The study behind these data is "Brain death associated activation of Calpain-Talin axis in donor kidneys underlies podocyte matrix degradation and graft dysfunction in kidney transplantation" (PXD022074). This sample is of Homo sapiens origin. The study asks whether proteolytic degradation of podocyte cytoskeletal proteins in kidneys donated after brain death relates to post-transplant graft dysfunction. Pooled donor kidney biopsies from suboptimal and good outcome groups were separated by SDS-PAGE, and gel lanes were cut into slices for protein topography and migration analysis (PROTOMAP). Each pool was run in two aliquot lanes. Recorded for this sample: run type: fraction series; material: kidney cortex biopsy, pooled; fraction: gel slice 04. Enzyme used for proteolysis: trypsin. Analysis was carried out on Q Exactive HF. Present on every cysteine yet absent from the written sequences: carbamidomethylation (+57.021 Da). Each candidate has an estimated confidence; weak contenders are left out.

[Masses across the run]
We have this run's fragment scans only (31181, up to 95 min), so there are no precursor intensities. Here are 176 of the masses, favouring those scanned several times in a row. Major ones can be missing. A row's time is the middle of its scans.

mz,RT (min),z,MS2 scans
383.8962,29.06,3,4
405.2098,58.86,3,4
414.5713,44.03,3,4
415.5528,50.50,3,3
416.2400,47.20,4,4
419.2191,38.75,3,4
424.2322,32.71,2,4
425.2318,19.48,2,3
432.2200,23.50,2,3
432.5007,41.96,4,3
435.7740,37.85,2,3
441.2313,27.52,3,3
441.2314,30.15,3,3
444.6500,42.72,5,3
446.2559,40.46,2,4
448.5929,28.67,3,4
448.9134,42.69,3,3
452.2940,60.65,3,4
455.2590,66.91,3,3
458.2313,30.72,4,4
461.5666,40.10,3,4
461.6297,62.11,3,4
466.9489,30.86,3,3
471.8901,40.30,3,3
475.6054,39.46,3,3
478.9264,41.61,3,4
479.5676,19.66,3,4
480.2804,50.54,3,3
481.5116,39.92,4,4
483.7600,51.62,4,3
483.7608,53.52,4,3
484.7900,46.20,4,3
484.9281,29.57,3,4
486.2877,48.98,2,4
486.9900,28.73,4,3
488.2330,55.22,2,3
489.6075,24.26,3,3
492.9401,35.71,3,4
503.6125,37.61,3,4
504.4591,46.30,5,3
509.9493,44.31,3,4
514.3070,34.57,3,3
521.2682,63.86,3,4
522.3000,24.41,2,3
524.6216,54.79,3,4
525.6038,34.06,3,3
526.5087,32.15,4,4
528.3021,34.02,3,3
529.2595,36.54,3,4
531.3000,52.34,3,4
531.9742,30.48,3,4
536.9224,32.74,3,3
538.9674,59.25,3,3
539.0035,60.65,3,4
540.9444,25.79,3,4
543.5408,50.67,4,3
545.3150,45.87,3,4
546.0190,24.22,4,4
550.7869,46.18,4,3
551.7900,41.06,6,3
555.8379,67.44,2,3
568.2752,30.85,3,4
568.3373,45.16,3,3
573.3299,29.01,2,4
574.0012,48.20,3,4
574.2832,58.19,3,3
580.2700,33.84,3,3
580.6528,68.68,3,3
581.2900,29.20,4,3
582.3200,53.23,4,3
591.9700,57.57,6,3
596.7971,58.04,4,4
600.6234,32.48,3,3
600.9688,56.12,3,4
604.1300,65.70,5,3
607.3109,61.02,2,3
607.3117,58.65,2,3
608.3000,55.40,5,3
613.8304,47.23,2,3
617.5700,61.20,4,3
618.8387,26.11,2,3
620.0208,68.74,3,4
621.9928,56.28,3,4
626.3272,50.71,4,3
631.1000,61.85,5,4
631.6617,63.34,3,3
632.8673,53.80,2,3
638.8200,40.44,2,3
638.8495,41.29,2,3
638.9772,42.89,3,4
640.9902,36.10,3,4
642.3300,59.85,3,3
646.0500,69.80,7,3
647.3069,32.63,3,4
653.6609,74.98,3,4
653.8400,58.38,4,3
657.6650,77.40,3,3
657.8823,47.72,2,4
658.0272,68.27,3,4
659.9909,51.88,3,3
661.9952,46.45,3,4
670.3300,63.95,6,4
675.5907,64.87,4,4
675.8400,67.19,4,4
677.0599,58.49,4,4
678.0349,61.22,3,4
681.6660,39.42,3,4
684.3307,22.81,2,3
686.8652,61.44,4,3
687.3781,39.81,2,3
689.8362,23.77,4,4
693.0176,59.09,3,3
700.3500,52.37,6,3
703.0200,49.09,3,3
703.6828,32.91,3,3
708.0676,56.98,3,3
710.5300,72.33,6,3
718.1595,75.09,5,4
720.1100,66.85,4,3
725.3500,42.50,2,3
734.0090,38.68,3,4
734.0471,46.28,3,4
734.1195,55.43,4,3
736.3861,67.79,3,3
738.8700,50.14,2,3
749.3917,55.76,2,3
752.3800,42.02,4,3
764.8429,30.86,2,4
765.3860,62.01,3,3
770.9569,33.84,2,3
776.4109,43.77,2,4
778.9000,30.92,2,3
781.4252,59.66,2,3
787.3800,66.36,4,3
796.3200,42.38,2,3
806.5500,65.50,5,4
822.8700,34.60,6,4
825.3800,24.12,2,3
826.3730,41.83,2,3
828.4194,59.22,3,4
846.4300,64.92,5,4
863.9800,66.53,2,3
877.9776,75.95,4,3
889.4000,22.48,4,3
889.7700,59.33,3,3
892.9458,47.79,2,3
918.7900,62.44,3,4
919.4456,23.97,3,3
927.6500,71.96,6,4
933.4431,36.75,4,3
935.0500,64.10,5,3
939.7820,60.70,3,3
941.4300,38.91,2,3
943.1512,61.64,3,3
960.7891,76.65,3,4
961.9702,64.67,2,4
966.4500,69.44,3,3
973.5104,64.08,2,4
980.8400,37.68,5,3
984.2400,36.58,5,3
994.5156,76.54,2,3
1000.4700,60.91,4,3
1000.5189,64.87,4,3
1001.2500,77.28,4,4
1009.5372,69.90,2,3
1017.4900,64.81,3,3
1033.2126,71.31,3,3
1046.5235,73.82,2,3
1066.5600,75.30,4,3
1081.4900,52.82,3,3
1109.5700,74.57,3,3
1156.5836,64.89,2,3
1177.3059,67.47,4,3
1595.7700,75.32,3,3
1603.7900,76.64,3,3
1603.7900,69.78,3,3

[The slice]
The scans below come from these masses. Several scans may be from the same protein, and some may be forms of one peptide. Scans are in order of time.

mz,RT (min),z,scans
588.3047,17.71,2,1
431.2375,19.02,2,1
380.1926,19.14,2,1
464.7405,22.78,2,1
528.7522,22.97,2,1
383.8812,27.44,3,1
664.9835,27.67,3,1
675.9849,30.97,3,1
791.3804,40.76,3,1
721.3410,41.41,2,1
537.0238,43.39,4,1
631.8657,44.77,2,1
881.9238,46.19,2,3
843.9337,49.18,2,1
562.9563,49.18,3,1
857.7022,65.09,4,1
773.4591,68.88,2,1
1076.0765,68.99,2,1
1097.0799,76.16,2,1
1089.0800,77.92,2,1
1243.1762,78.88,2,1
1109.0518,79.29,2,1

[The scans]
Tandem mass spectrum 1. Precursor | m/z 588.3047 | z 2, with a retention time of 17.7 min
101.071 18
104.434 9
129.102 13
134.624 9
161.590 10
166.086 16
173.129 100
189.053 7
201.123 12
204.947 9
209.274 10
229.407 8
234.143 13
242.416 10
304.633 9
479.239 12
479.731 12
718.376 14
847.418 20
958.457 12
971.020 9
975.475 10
Assigned peaks:
mz,ion
101.07,immonium Q
129.10,y1-H2O
173.13,a2
201.12,b2
234.14,y2
479.24,y8-H2O++
479.73,y8-NH3++
718.38,y6
847.42,y7
958.46,y8-NH3
975.48,y8
Candidate: SLQENKNQSK (90%)
Protein: Golgin subfamily A member 4 (GOLGA4, Q13439)

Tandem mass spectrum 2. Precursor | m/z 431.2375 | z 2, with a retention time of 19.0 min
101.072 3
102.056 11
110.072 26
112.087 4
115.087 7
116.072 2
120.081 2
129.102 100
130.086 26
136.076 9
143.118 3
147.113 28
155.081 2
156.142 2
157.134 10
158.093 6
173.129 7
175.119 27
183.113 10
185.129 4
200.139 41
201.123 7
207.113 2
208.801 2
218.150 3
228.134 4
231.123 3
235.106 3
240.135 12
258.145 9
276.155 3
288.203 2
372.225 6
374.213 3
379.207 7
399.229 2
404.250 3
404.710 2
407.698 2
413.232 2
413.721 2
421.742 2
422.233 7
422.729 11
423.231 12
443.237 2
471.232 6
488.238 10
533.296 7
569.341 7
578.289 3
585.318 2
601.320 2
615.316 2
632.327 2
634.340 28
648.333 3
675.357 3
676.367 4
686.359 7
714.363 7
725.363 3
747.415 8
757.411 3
Assigned peaks:
mz,ion
102.06,immonium E
129.10,y1-H2O
130.09,y1-NH3
147.11,y1
200.14,a2
228.13,b2
258.15,y2-H2O
276.16,y2
374.21,y6++
404.25,y3
422.23,precursor-H2O++
488.24,int TEKE
533.30,y4
634.34,y5
Candidate: NLTEKEK (99%)
Protein: Golgin subfamily A member 4 (GOLGA4, Q13439)

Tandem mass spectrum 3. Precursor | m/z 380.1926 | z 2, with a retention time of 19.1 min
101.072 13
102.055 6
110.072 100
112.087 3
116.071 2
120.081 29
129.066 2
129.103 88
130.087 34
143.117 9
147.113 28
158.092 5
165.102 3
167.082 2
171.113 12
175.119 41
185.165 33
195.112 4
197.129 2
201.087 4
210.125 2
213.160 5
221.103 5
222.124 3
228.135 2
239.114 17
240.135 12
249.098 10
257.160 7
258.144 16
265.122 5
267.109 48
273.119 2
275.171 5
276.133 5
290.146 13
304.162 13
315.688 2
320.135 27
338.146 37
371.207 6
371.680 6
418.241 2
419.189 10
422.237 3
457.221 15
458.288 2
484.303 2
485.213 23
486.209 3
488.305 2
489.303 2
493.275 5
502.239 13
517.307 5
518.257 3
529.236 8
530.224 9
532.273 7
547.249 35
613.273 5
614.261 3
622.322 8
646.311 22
Assigned peaks:
mz,ion
102.06,a1
110.07,immonium H
120.08,immonium F
129.10,y1-H2O
130.09,y1-NH3
147.11,y1
201.09,b2
257.16,y3-H2O
258.14,y3-NH3
275.17,y3
371.68,precursor-NH3++
457.22,a4
485.21,b4
613.27,b6
Candidate: EAFHAGK (60%); or EAHFAGK (10%); or none of these (30%)
Protein: Zinc finger protein 419 (ZNF419, Q96HQ0) (or a close relative), if the peptide is right

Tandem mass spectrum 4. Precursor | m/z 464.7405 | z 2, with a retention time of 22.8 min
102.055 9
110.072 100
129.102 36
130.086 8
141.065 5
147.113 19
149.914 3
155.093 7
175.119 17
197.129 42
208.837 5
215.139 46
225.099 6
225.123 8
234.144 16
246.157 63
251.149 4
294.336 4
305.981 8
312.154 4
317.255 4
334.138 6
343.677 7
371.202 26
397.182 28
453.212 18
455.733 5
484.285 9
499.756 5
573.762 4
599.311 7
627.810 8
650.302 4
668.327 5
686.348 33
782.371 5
Assigned peaks:
mz,ion
102.06,a1
110.07,immonium H
129.10,y1-H2O
130.09,y1-NH3
147.11,y1
215.14,a2
225.10,int HS
225.12,b2-H2O
234.14,y2
251.15,int LH
312.15,b3-H2O
343.68,y6++
371.20,y3
453.21,int SDLH
455.73,precursor-H2O++
484.29,y4
599.31,y5
668.33,y6-H2O
686.35,y6
782.37,b7
Candidate: ELSDLHSK (99%)
Protein: Envoplakin (EVPL, Q92817)

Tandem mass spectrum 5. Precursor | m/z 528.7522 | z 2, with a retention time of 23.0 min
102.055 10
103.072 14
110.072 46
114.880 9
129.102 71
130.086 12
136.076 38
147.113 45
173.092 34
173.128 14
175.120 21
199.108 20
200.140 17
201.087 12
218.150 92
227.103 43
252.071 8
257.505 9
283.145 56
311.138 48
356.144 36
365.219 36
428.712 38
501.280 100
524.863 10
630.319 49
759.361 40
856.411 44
Assigned peaks:
mz,ion
102.06,immonium E
173.09,a2
175.12,y1
201.09,b2
356.14,int EPE
428.71,y8++
501.28,y5
630.32,y6
759.36,y7
856.41,y8
Candidate: AEPEEPGATR (99%)
Protein: Rho guanine nucleotide exchange factor 17 (ARHGEF17, Q96PE2)

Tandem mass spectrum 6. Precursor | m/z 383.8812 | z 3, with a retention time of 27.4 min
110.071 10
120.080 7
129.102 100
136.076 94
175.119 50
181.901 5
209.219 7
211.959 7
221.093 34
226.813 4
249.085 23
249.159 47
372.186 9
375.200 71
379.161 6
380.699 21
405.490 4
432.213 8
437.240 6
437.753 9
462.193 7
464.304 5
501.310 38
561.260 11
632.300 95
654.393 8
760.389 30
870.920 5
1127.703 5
Assigned peaks:
mz,ion
136.08,immonium Y
175.12,y1
249.16,a2
372.19,y6-NH3++
380.70,y6++
432.21,y3
437.24,y7++
501.31,b4-NH3
561.26,y4
632.30,y5
760.39,y6
Candidate: LYLKAEQER (99%)
Protein: Pre-mRNA-processing-splicing factor 8 (PRPF8, Q6P2Q9)

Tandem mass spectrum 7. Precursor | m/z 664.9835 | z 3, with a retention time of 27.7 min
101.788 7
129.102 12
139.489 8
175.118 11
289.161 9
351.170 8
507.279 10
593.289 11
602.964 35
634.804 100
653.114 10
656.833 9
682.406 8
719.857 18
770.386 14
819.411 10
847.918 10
Assigned peaks: none
Candidate: not identified

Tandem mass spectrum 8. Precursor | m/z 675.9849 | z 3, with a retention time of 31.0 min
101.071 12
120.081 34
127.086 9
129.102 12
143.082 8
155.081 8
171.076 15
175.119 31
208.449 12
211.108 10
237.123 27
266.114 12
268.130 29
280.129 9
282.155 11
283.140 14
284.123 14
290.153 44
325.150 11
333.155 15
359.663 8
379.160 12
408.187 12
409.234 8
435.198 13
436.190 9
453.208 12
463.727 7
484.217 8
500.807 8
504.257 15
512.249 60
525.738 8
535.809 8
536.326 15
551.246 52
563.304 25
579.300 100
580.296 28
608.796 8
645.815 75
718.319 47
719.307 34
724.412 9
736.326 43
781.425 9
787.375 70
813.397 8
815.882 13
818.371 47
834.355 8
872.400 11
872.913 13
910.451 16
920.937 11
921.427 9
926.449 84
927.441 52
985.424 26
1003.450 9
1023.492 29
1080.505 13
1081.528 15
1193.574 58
Assigned peaks:
mz,ion
101.07,a1
120.08,immonium F
127.09,int GP-CO
143.08,int P(ox)G-CO
155.08,int GP
171.08,int P(ox)G
175.12,y1
211.11,int PP(ox)
266.11,b3-NH3
268.13,int GPP(ox)
283.14,b3
284.12,int P(ox)GP(ox)
290.15,y5++
325.15,int GPP(ox)G
379.16,b4-NH3
409.23,y3
435.20,b5-H2O
436.19,b5-NH3
453.21,b5
463.73,y8++
512.25,y9++
551.25,int PP(ox)GP(ox)P(ox)G
579.30,y5
645.82,y12++
718.32,b8-H2O
719.31,b8-NH3
736.33,b8
787.38,y15++
813.40,y7
815.88,y16++
872.40,y17++
920.94,y18++
926.45,y8
985.42,b11-H2O
1003.45,b11
1023.49,y9
1080.51,y10
1193.57,y11
Candidate: QGPP(ox)GP(ox)P(ox)GPP(ox)GPP(ox)SFP(ox)GPHR (65%); or QGPP(ox)GP(ox)P(ox)GPP(ox)GP(ox)PSFP(ox)GPHR (5%); or none of these (30%)
Protein: Collagen alpha-1(XVIII) chain (COL18A1, P39060), if the peptide is right

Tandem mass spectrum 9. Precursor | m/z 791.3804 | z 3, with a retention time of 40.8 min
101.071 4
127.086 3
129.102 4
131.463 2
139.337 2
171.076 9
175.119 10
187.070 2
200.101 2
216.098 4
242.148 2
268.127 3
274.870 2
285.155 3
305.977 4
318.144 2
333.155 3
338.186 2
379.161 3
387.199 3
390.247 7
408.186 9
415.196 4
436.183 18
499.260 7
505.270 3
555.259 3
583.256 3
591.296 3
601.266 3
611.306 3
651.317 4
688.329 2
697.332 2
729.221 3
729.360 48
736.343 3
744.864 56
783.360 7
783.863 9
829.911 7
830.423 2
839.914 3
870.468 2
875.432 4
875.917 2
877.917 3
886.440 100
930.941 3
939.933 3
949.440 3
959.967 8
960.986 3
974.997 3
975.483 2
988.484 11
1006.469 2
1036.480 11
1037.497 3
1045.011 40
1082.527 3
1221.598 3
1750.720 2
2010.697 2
Assigned peaks:
mz,ion
171.08,int P(ox)G
175.12,y1
187.07,b2
268.13,int GPP(ox)
318.14,int P(ox)GF
379.16,b4-H2O
415.20,int PP(ox)GF
436.18,b5-H2O
499.26,y5
583.26,b6-H2O
601.27,b6
611.31,y12++
651.32,y13-NH3++
688.33,y14++
729.36,y22+++
736.34,y15-NH3++
744.86,y15++
829.91,y17++
877.92,y18-NH3++
886.44,y18++
959.97,y19++
988.48,y20++
1036.48,b11-H2O
1045.01,y21++
1221.60,y12
Candidate: EGPP(ox)GFP(ox)GLP(ox)GPP(ox)GPP(ox)GREGP(ox)PGR (15%); or EGPP(ox)GFP(ox)GLP(ox)GPP(ox)GP(ox)PGREGPP(ox)GR (15%); or none of these (70%)
Protein: Collagen alpha-1(XVIII) chain (COL18A1, P39060), if the peptide is right

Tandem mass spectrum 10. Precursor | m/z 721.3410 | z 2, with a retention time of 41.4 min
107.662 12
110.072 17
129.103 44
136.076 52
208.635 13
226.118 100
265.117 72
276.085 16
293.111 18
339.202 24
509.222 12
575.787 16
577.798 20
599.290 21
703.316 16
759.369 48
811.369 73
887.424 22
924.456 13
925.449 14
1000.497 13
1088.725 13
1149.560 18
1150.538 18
Assigned peaks:
mz,ion
110.07,immonium H
129.10,y1-H2O
136.08,immonium Y
226.12,int PQ
265.12,a2
293.11,b2
339.20,int PQL
599.29,y4
811.37,y6
924.46,y7
1149.56,y9
Candidate: YEPQLPDHWEK (90%)
Protein: Laminin subunit beta-1 (LAMB1, P07942)

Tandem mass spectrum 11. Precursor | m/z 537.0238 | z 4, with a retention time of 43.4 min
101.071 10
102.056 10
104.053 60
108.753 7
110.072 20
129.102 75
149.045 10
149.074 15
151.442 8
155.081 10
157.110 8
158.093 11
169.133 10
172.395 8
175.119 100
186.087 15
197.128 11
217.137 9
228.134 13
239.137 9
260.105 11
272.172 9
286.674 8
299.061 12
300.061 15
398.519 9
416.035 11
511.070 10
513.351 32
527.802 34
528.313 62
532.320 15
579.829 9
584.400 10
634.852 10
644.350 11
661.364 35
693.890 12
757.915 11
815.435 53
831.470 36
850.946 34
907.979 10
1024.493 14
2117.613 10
Assigned peaks:
mz,ion
101.07,immonium Q
102.06,immonium E
104.05,immonium M
157.11,y1-H2O
158.09,y1-NH3
175.12,y1
186.09,int AN
228.13,int QV
260.11,b2
532.32,y4
579.83,y9++
644.35,y10++
661.36,y5
693.89,y11++
757.92,y12++
815.44,y13++
850.95,y14++
907.98,y15++
Candidate: MQANADQVERDILETQKR (99%)
Protein: Envoplakin (EVPL, Q92817)

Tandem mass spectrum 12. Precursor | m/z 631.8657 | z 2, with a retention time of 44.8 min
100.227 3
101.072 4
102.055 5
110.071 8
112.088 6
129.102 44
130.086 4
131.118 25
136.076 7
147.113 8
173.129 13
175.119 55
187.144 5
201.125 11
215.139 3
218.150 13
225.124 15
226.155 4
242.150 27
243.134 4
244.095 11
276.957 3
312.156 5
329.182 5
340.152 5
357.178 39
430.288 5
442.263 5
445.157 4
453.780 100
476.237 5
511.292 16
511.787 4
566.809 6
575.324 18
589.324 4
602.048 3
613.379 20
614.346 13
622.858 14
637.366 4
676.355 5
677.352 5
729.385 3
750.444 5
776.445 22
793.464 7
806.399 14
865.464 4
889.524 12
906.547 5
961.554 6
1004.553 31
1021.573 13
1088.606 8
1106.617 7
Assigned peaks:
mz,ion
101.07,immonium Q
112.09,immonium R-NH3
136.08,immonium Y
173.13,int SI-CO
175.12,y1
201.13,int SI
225.12,b2-NH3
242.15,b2
244.10,int QD
329.18,a3
340.15,b3-NH3
357.18,b3
430.29,y3
453.78,y7++
511.29,y8++
566.81,y9-NH3++
575.32,y9++
613.38,y5-NH3
622.86,precursor-H2O++
776.45,y6-NH3
793.46,y6
889.52,y7-NH3
906.55,y7
1004.55,y8-NH3
1021.57,y8
1088.61,b9
Candidate: LQDLYSIVRR (99%)
Protein: Collagen alpha-1(XVIII) chain (COL18A1, P39060)

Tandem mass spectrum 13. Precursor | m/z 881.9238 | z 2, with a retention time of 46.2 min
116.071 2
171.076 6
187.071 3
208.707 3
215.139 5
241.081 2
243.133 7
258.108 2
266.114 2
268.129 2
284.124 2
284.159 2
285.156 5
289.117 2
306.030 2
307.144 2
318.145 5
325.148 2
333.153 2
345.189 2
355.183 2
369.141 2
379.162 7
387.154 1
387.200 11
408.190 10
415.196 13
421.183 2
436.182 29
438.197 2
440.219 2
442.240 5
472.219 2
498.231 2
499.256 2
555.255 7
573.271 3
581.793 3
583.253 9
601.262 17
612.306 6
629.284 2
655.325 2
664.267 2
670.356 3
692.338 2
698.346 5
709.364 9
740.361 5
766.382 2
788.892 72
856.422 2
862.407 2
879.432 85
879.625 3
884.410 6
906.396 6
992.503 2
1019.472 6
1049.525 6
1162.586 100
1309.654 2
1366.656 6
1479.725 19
Assigned peaks:
mz,ion
171.08,int P(ox)G
187.07,b2
266.11,b3-H2O
268.13,int GPP(ox)
284.12,b3
284.16,int P(ox)GL
318.15,int P(ox)GF
325.15,int GPP(ox)G
345.19,y3
379.16,b4-H2O
415.20,int PP(ox)GF
436.18,b5-H2O
438.20,int P(ox)GPP(ox)G
440.22,y9++
442.24,y4
499.26,y5
581.79,y12++
583.25,b6-H2O
601.26,b6
612.31,y6
655.33,y13++
692.34,y7-NH3
709.36,y7
740.36,y15++
766.38,y8
788.89,y16++
856.42,a9
862.41,y9-NH3
879.43,y9
884.41,b9
992.50,y10
1049.53,y11
1162.59,y12
1309.65,y13
1366.66,y14
1479.73,y15
Candidate: EGPP(ox)GFP(ox)GLP(ox)GPP(ox)GPP(ox)GR (75%); or none of these (25%)
Protein: Collagen alpha-1(XVIII) chain (COL18A1, P39060), if the peptide is right

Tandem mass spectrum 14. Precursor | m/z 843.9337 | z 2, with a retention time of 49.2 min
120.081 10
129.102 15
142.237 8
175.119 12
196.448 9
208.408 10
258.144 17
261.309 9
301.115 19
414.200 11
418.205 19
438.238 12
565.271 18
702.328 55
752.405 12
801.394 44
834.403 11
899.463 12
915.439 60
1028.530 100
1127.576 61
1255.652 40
Assigned peaks:
mz,ion
120.08,immonium F
175.12,y1
258.14,int SGL
301.12,b4-H2O
414.20,b5-H2O
418.21,y4
565.27,y5
702.33,y6
801.39,y7
915.44,y8
1028.53,y9
1127.58,y10
1255.65,y11
Candidate: SSSGLQVLNVHFGGER (99%)
Protein: Diamine oxidase [copper-containing] (AOC1, P19801)

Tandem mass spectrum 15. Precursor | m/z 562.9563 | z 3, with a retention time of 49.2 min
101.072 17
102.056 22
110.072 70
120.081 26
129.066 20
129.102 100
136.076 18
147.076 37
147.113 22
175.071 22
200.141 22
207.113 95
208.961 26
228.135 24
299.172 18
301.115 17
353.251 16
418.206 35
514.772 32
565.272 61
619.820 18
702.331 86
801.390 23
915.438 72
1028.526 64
Same neutral mass as scan 14, in a different charge state and at about the same time. The peaks in common include scan 14's y4, y5, y6, y7, y8 and y9.
Assigned peaks:
mz,ion
101.07,immonium Q
102.06,immonium E
110.07,immonium H
120.08,immonium F
147.08,a2
175.07,b2
200.14,int QV-CO
228.14,int QV
299.17,int GLQ
301.12,b4-H2O
418.21,y4
514.77,y9++
565.27,y5
619.82,y11-NH3++
702.33,y6
801.39,y7
915.44,y8
1028.53,y9
Candidate: SSSGLQVLNVHFGGER (90%)
Protein: Diamine oxidase [copper-containing] (AOC1, P19801)

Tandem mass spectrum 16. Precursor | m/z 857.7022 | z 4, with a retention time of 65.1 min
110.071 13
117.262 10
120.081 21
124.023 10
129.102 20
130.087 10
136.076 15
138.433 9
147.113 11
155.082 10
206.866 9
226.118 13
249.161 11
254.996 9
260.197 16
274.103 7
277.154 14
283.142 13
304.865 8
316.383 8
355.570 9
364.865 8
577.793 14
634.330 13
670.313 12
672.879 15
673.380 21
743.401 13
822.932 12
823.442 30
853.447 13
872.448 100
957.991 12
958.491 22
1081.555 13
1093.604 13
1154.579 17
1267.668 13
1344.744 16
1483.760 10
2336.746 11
Assigned peaks:
mz,ion
120.08,immonium F
129.10,y1-H2O
130.09,y1-NH3
147.11,y1
155.08,int PG
226.12,int PGA
260.20,y2
283.14,int PGAG
577.79,b12++
634.33,b13++
672.88,y12++
673.38,y12++ M+1
743.40,b7
822.93,y16++
853.45,precursor-NH3++++
872.45,b8
957.99,y19++
958.49,y19++ M+1
1154.58,b12
1267.67,b13
1344.74,y12
Candidate: SSRGLELEPGAGLFVAQAGGADPDKFQGVIAELK (90%)
Protein: Collagen alpha-1(XVIII) chain (COL18A1, P39060)

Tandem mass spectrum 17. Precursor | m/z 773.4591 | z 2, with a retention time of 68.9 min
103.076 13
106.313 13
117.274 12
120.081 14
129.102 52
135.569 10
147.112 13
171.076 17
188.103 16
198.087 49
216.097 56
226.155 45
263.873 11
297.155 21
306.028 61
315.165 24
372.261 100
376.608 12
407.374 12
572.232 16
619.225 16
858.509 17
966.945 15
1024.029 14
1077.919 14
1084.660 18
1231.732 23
Assigned peaks:
mz,ion
120.08,immonium F
129.10,y1-H2O
147.11,y1
188.10,a2
198.09,b2-H2O
216.10,b2
226.16,int PK
297.16,b3-H2O
315.17,b3
372.26,y3
858.51,y7
1231.73,y10
Candidate: NTVFLIEMLLPKK (99%)
Protein: Diamine oxidase [copper-containing] (AOC1, P19801)

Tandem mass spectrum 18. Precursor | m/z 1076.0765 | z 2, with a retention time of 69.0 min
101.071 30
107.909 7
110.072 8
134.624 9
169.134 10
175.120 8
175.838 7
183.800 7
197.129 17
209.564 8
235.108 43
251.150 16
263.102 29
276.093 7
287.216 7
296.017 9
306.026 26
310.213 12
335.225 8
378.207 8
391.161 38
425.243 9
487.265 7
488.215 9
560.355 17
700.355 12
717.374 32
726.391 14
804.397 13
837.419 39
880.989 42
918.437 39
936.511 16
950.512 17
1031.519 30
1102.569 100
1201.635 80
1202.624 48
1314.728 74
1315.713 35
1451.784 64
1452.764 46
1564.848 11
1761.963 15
Assigned peaks:
mz,ion
101.07,immonium Q
110.07,immonium H
169.13,int PV-CO
175.12,y1
197.13,int PV
235.11,a2
251.15,int LH
263.10,b2
310.21,int PVL
391.16,b3
488.22,b4
560.36,int PVLHL
700.36,b6
717.37,y7
726.39,y14++
804.40,y8
837.42,b7
880.99,y17++
918.44,y9
936.51,y18-NH3++
950.51,b8
1031.52,y10
1102.57,y11
1201.64,y12
1314.73,y13
1451.78,y14
1564.85,y15
Candidate: DFQPVLHLVALNSPLSGGMR (99%)
Protein: Collagen alpha-1(XVIII) chain (COL18A1, P39060)

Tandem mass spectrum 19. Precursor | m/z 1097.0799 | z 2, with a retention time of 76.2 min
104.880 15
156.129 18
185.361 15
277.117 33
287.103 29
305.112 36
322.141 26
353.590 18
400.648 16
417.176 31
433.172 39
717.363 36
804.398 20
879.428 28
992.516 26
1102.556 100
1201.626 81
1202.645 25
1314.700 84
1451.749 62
Assigned peaks:
mz,ion
277.12,a2
287.10,b2-H2O
305.11,b2
433.17,b3
717.36,y7
804.40,y8
879.43,b7
992.52,b8
1102.56,y11
1201.63,y12
1314.70,y13
1451.75,y14
Candidate: (ac)-DFQPVLHLVALNSPLSGGMR (35%); or none of these (65%)
Protein: Collagen alpha-1(XVIII) chain (COL18A1, P39060), if the peptide is right

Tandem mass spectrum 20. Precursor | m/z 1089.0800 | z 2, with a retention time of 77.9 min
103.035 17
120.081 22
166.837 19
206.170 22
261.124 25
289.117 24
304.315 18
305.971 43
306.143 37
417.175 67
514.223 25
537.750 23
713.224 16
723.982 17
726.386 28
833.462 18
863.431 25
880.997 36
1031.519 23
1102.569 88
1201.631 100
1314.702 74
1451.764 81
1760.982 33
Assigned peaks:
mz,ion
120.08,immonium F
261.12,a2
289.12,b2
417.18,b3
514.22,b4
726.39,b6
863.43,b7
881.00,y17++
1031.52,y10
1102.57,y11
1201.63,y12
1314.70,y13
1451.76,y14
1760.98,y17
Candidate: (+26)-DFQPVLHLVALNSPLSGGMR (35%); or none of these (65%)
Protein: Collagen alpha-1(XVIII) chain (COL18A1, P39060), if the peptide is right

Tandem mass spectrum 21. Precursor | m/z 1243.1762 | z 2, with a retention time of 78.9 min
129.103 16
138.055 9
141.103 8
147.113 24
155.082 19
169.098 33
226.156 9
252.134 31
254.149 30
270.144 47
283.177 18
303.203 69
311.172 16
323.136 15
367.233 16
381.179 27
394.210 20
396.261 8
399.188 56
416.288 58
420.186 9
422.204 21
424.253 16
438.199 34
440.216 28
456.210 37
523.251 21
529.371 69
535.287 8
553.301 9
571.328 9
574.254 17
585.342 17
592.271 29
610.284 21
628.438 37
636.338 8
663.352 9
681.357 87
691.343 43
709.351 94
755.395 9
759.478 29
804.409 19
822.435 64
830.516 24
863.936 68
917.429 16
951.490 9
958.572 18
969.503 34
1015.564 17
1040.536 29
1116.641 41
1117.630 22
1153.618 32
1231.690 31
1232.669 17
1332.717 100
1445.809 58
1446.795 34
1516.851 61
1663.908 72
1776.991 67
Assigned peaks:
mz,ion
129.10,y1-H2O
141.10,a2
147.11,y1
155.08,int GP
169.10,b2
252.13,b3-H2O
254.15,int PGV
270.14,b3
303.20,y3
311.17,int GPGV
367.23,int PGVL
381.18,b4-H2O
399.19,b4
416.29,y4
438.20,b5-H2O
456.21,b5
529.37,y5
585.34,int PGVLFA
592.27,b7-H2O
610.28,b7
628.44,y6
681.36,a8
691.34,b8-H2O
709.35,b8
759.48,y7
822.44,b9
830.52,y8
951.49,b10-H2O
958.57,y9
969.50,b10
1015.56,y20++
1040.54,b11
1116.64,y11
1153.62,b12
1332.72,y13
1445.81,y14
1516.85,y15
1663.91,y16
1776.99,y17
Candidate: PATEGPGVLFAITDSAQAMVLLGVK (99%)
Protein: Collagen alpha-1(XVIII) chain (COL18A1, P39060)

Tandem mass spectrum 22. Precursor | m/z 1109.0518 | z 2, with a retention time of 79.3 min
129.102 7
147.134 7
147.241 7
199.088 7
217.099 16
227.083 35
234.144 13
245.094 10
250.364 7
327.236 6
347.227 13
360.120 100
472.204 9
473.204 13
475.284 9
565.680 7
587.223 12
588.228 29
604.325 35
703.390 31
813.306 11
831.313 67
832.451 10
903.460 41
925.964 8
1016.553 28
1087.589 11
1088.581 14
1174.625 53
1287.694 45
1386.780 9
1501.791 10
Assigned peaks:
mz,ion
129.10,y1-H2O
217.10,a2
227.08,b2-H2O
234.14,y2
245.09,b2
347.23,y3
360.12,b3
472.20,int DLDQ
473.20,b4
475.28,y4
588.23,b5
604.33,y5
703.39,y6
813.31,b7-H2O
831.31,b7
903.46,y8
1016.55,y9
1087.59,y10
1174.63,y11
1287.69,y12
1386.78,y13
1501.79,y14
Candidate: (ac)-AMDLDQDVLSALAEVEQLSK (90%)
Protein: Laminin subunit beta-1 (LAMB1, P07942)

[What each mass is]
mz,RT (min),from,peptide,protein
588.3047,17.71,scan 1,SLQENKNQSK,GOLGA4
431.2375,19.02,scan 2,NLTEKEK,GOLGA4
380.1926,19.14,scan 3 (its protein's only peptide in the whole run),EAFHAGK (uncertain),"ZNF419 (or a close relative), if the peptide is right (rests on one peptide)"
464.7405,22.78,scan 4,ELSDLHSK,EVPL
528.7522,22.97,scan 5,AEPEEPGATR,ARHGEF17
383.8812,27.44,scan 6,LYLKAEQER,PRPF8
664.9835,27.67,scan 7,unknown,-
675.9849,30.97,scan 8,QGPP(ox)GP(ox)P(ox)GPP(ox)GPP(ox)SFP(ox)GPHR (uncertain),"COL18A1, if the peptide is right"
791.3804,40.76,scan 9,EGPP(ox)GFP(ox)GLP(ox)GPP(ox)GPP(ox)GREGP(ox)PGR (only a guess),"COL18A1, if the peptide is right"
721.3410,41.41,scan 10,YEPQLPDHWEK,LAMB1
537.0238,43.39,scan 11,MQANADQVERDILETQKR,EVPL
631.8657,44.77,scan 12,LQDLYSIVRR,COL18A1
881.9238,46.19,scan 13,EGPP(ox)GFP(ox)GLP(ox)GPP(ox)GPP(ox)GR (uncertain),"COL18A1, if the peptide is right"
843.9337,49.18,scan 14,SSSGLQVLNVHFGGER,AOC1
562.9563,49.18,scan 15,SSSGLQVLNVHFGGER,AOC1
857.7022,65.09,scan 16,SSRGLELEPGAGLFVAQAGGADPDKFQGVIAELK,COL18A1
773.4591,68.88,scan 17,NTVFLIEMLLPKK,AOC1
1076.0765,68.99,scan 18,DFQPVLHLVALNSPLSGGMR,COL18A1
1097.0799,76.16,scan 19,(ac)-DFQPVLHLVALNSPLSGGMR (only a guess),"COL18A1, if the peptide is right"
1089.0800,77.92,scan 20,(+26)-DFQPVLHLVALNSPLSGGMR (only a guess),"COL18A1, if the peptide is right"
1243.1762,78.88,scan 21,PATEGPGVLFAITDSAQAMVLLGVK,COL18A1
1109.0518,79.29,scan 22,(ac)-AMDLDQDVLSALAEVEQLSK,LAMB1

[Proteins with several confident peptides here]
- Scans 1 and 2: 2 peptides of Golgin subfamily A member 4 (GOLGA4, Q13439). These scans cover residues 579-588 and 1744-1750 of its 2230 residues.
- Scans 4 and 11: 2 peptides of Envoplakin (EVPL, Q92817). These scans cover residues 46-63 and 1172-1179 of its 2033 residues.
- Scans 10 and 22: 2 peptides of Laminin subunit beta-1 (LAMB1, P07942). These scans cover residues 616-626 and 1444-1463 of its 1786 residues.
- Scans 12, 16, 18 and 21: 4 peptides of Collagen alpha-1(XVIII) chain (COL18A1, P39060). These scans cover residues 515-539, 606-639, 1576-1595 and 1625-1634 of its 1754 residues. Scans 8, 9, 13, 19 and 20 may belong here too.
- Scans 14, 15 and 17: 2 peptides of Diamine oxidase [copper-containing] (AOC1, P19801). These scans cover residues 67-79 and 330-345 of its 751 residues.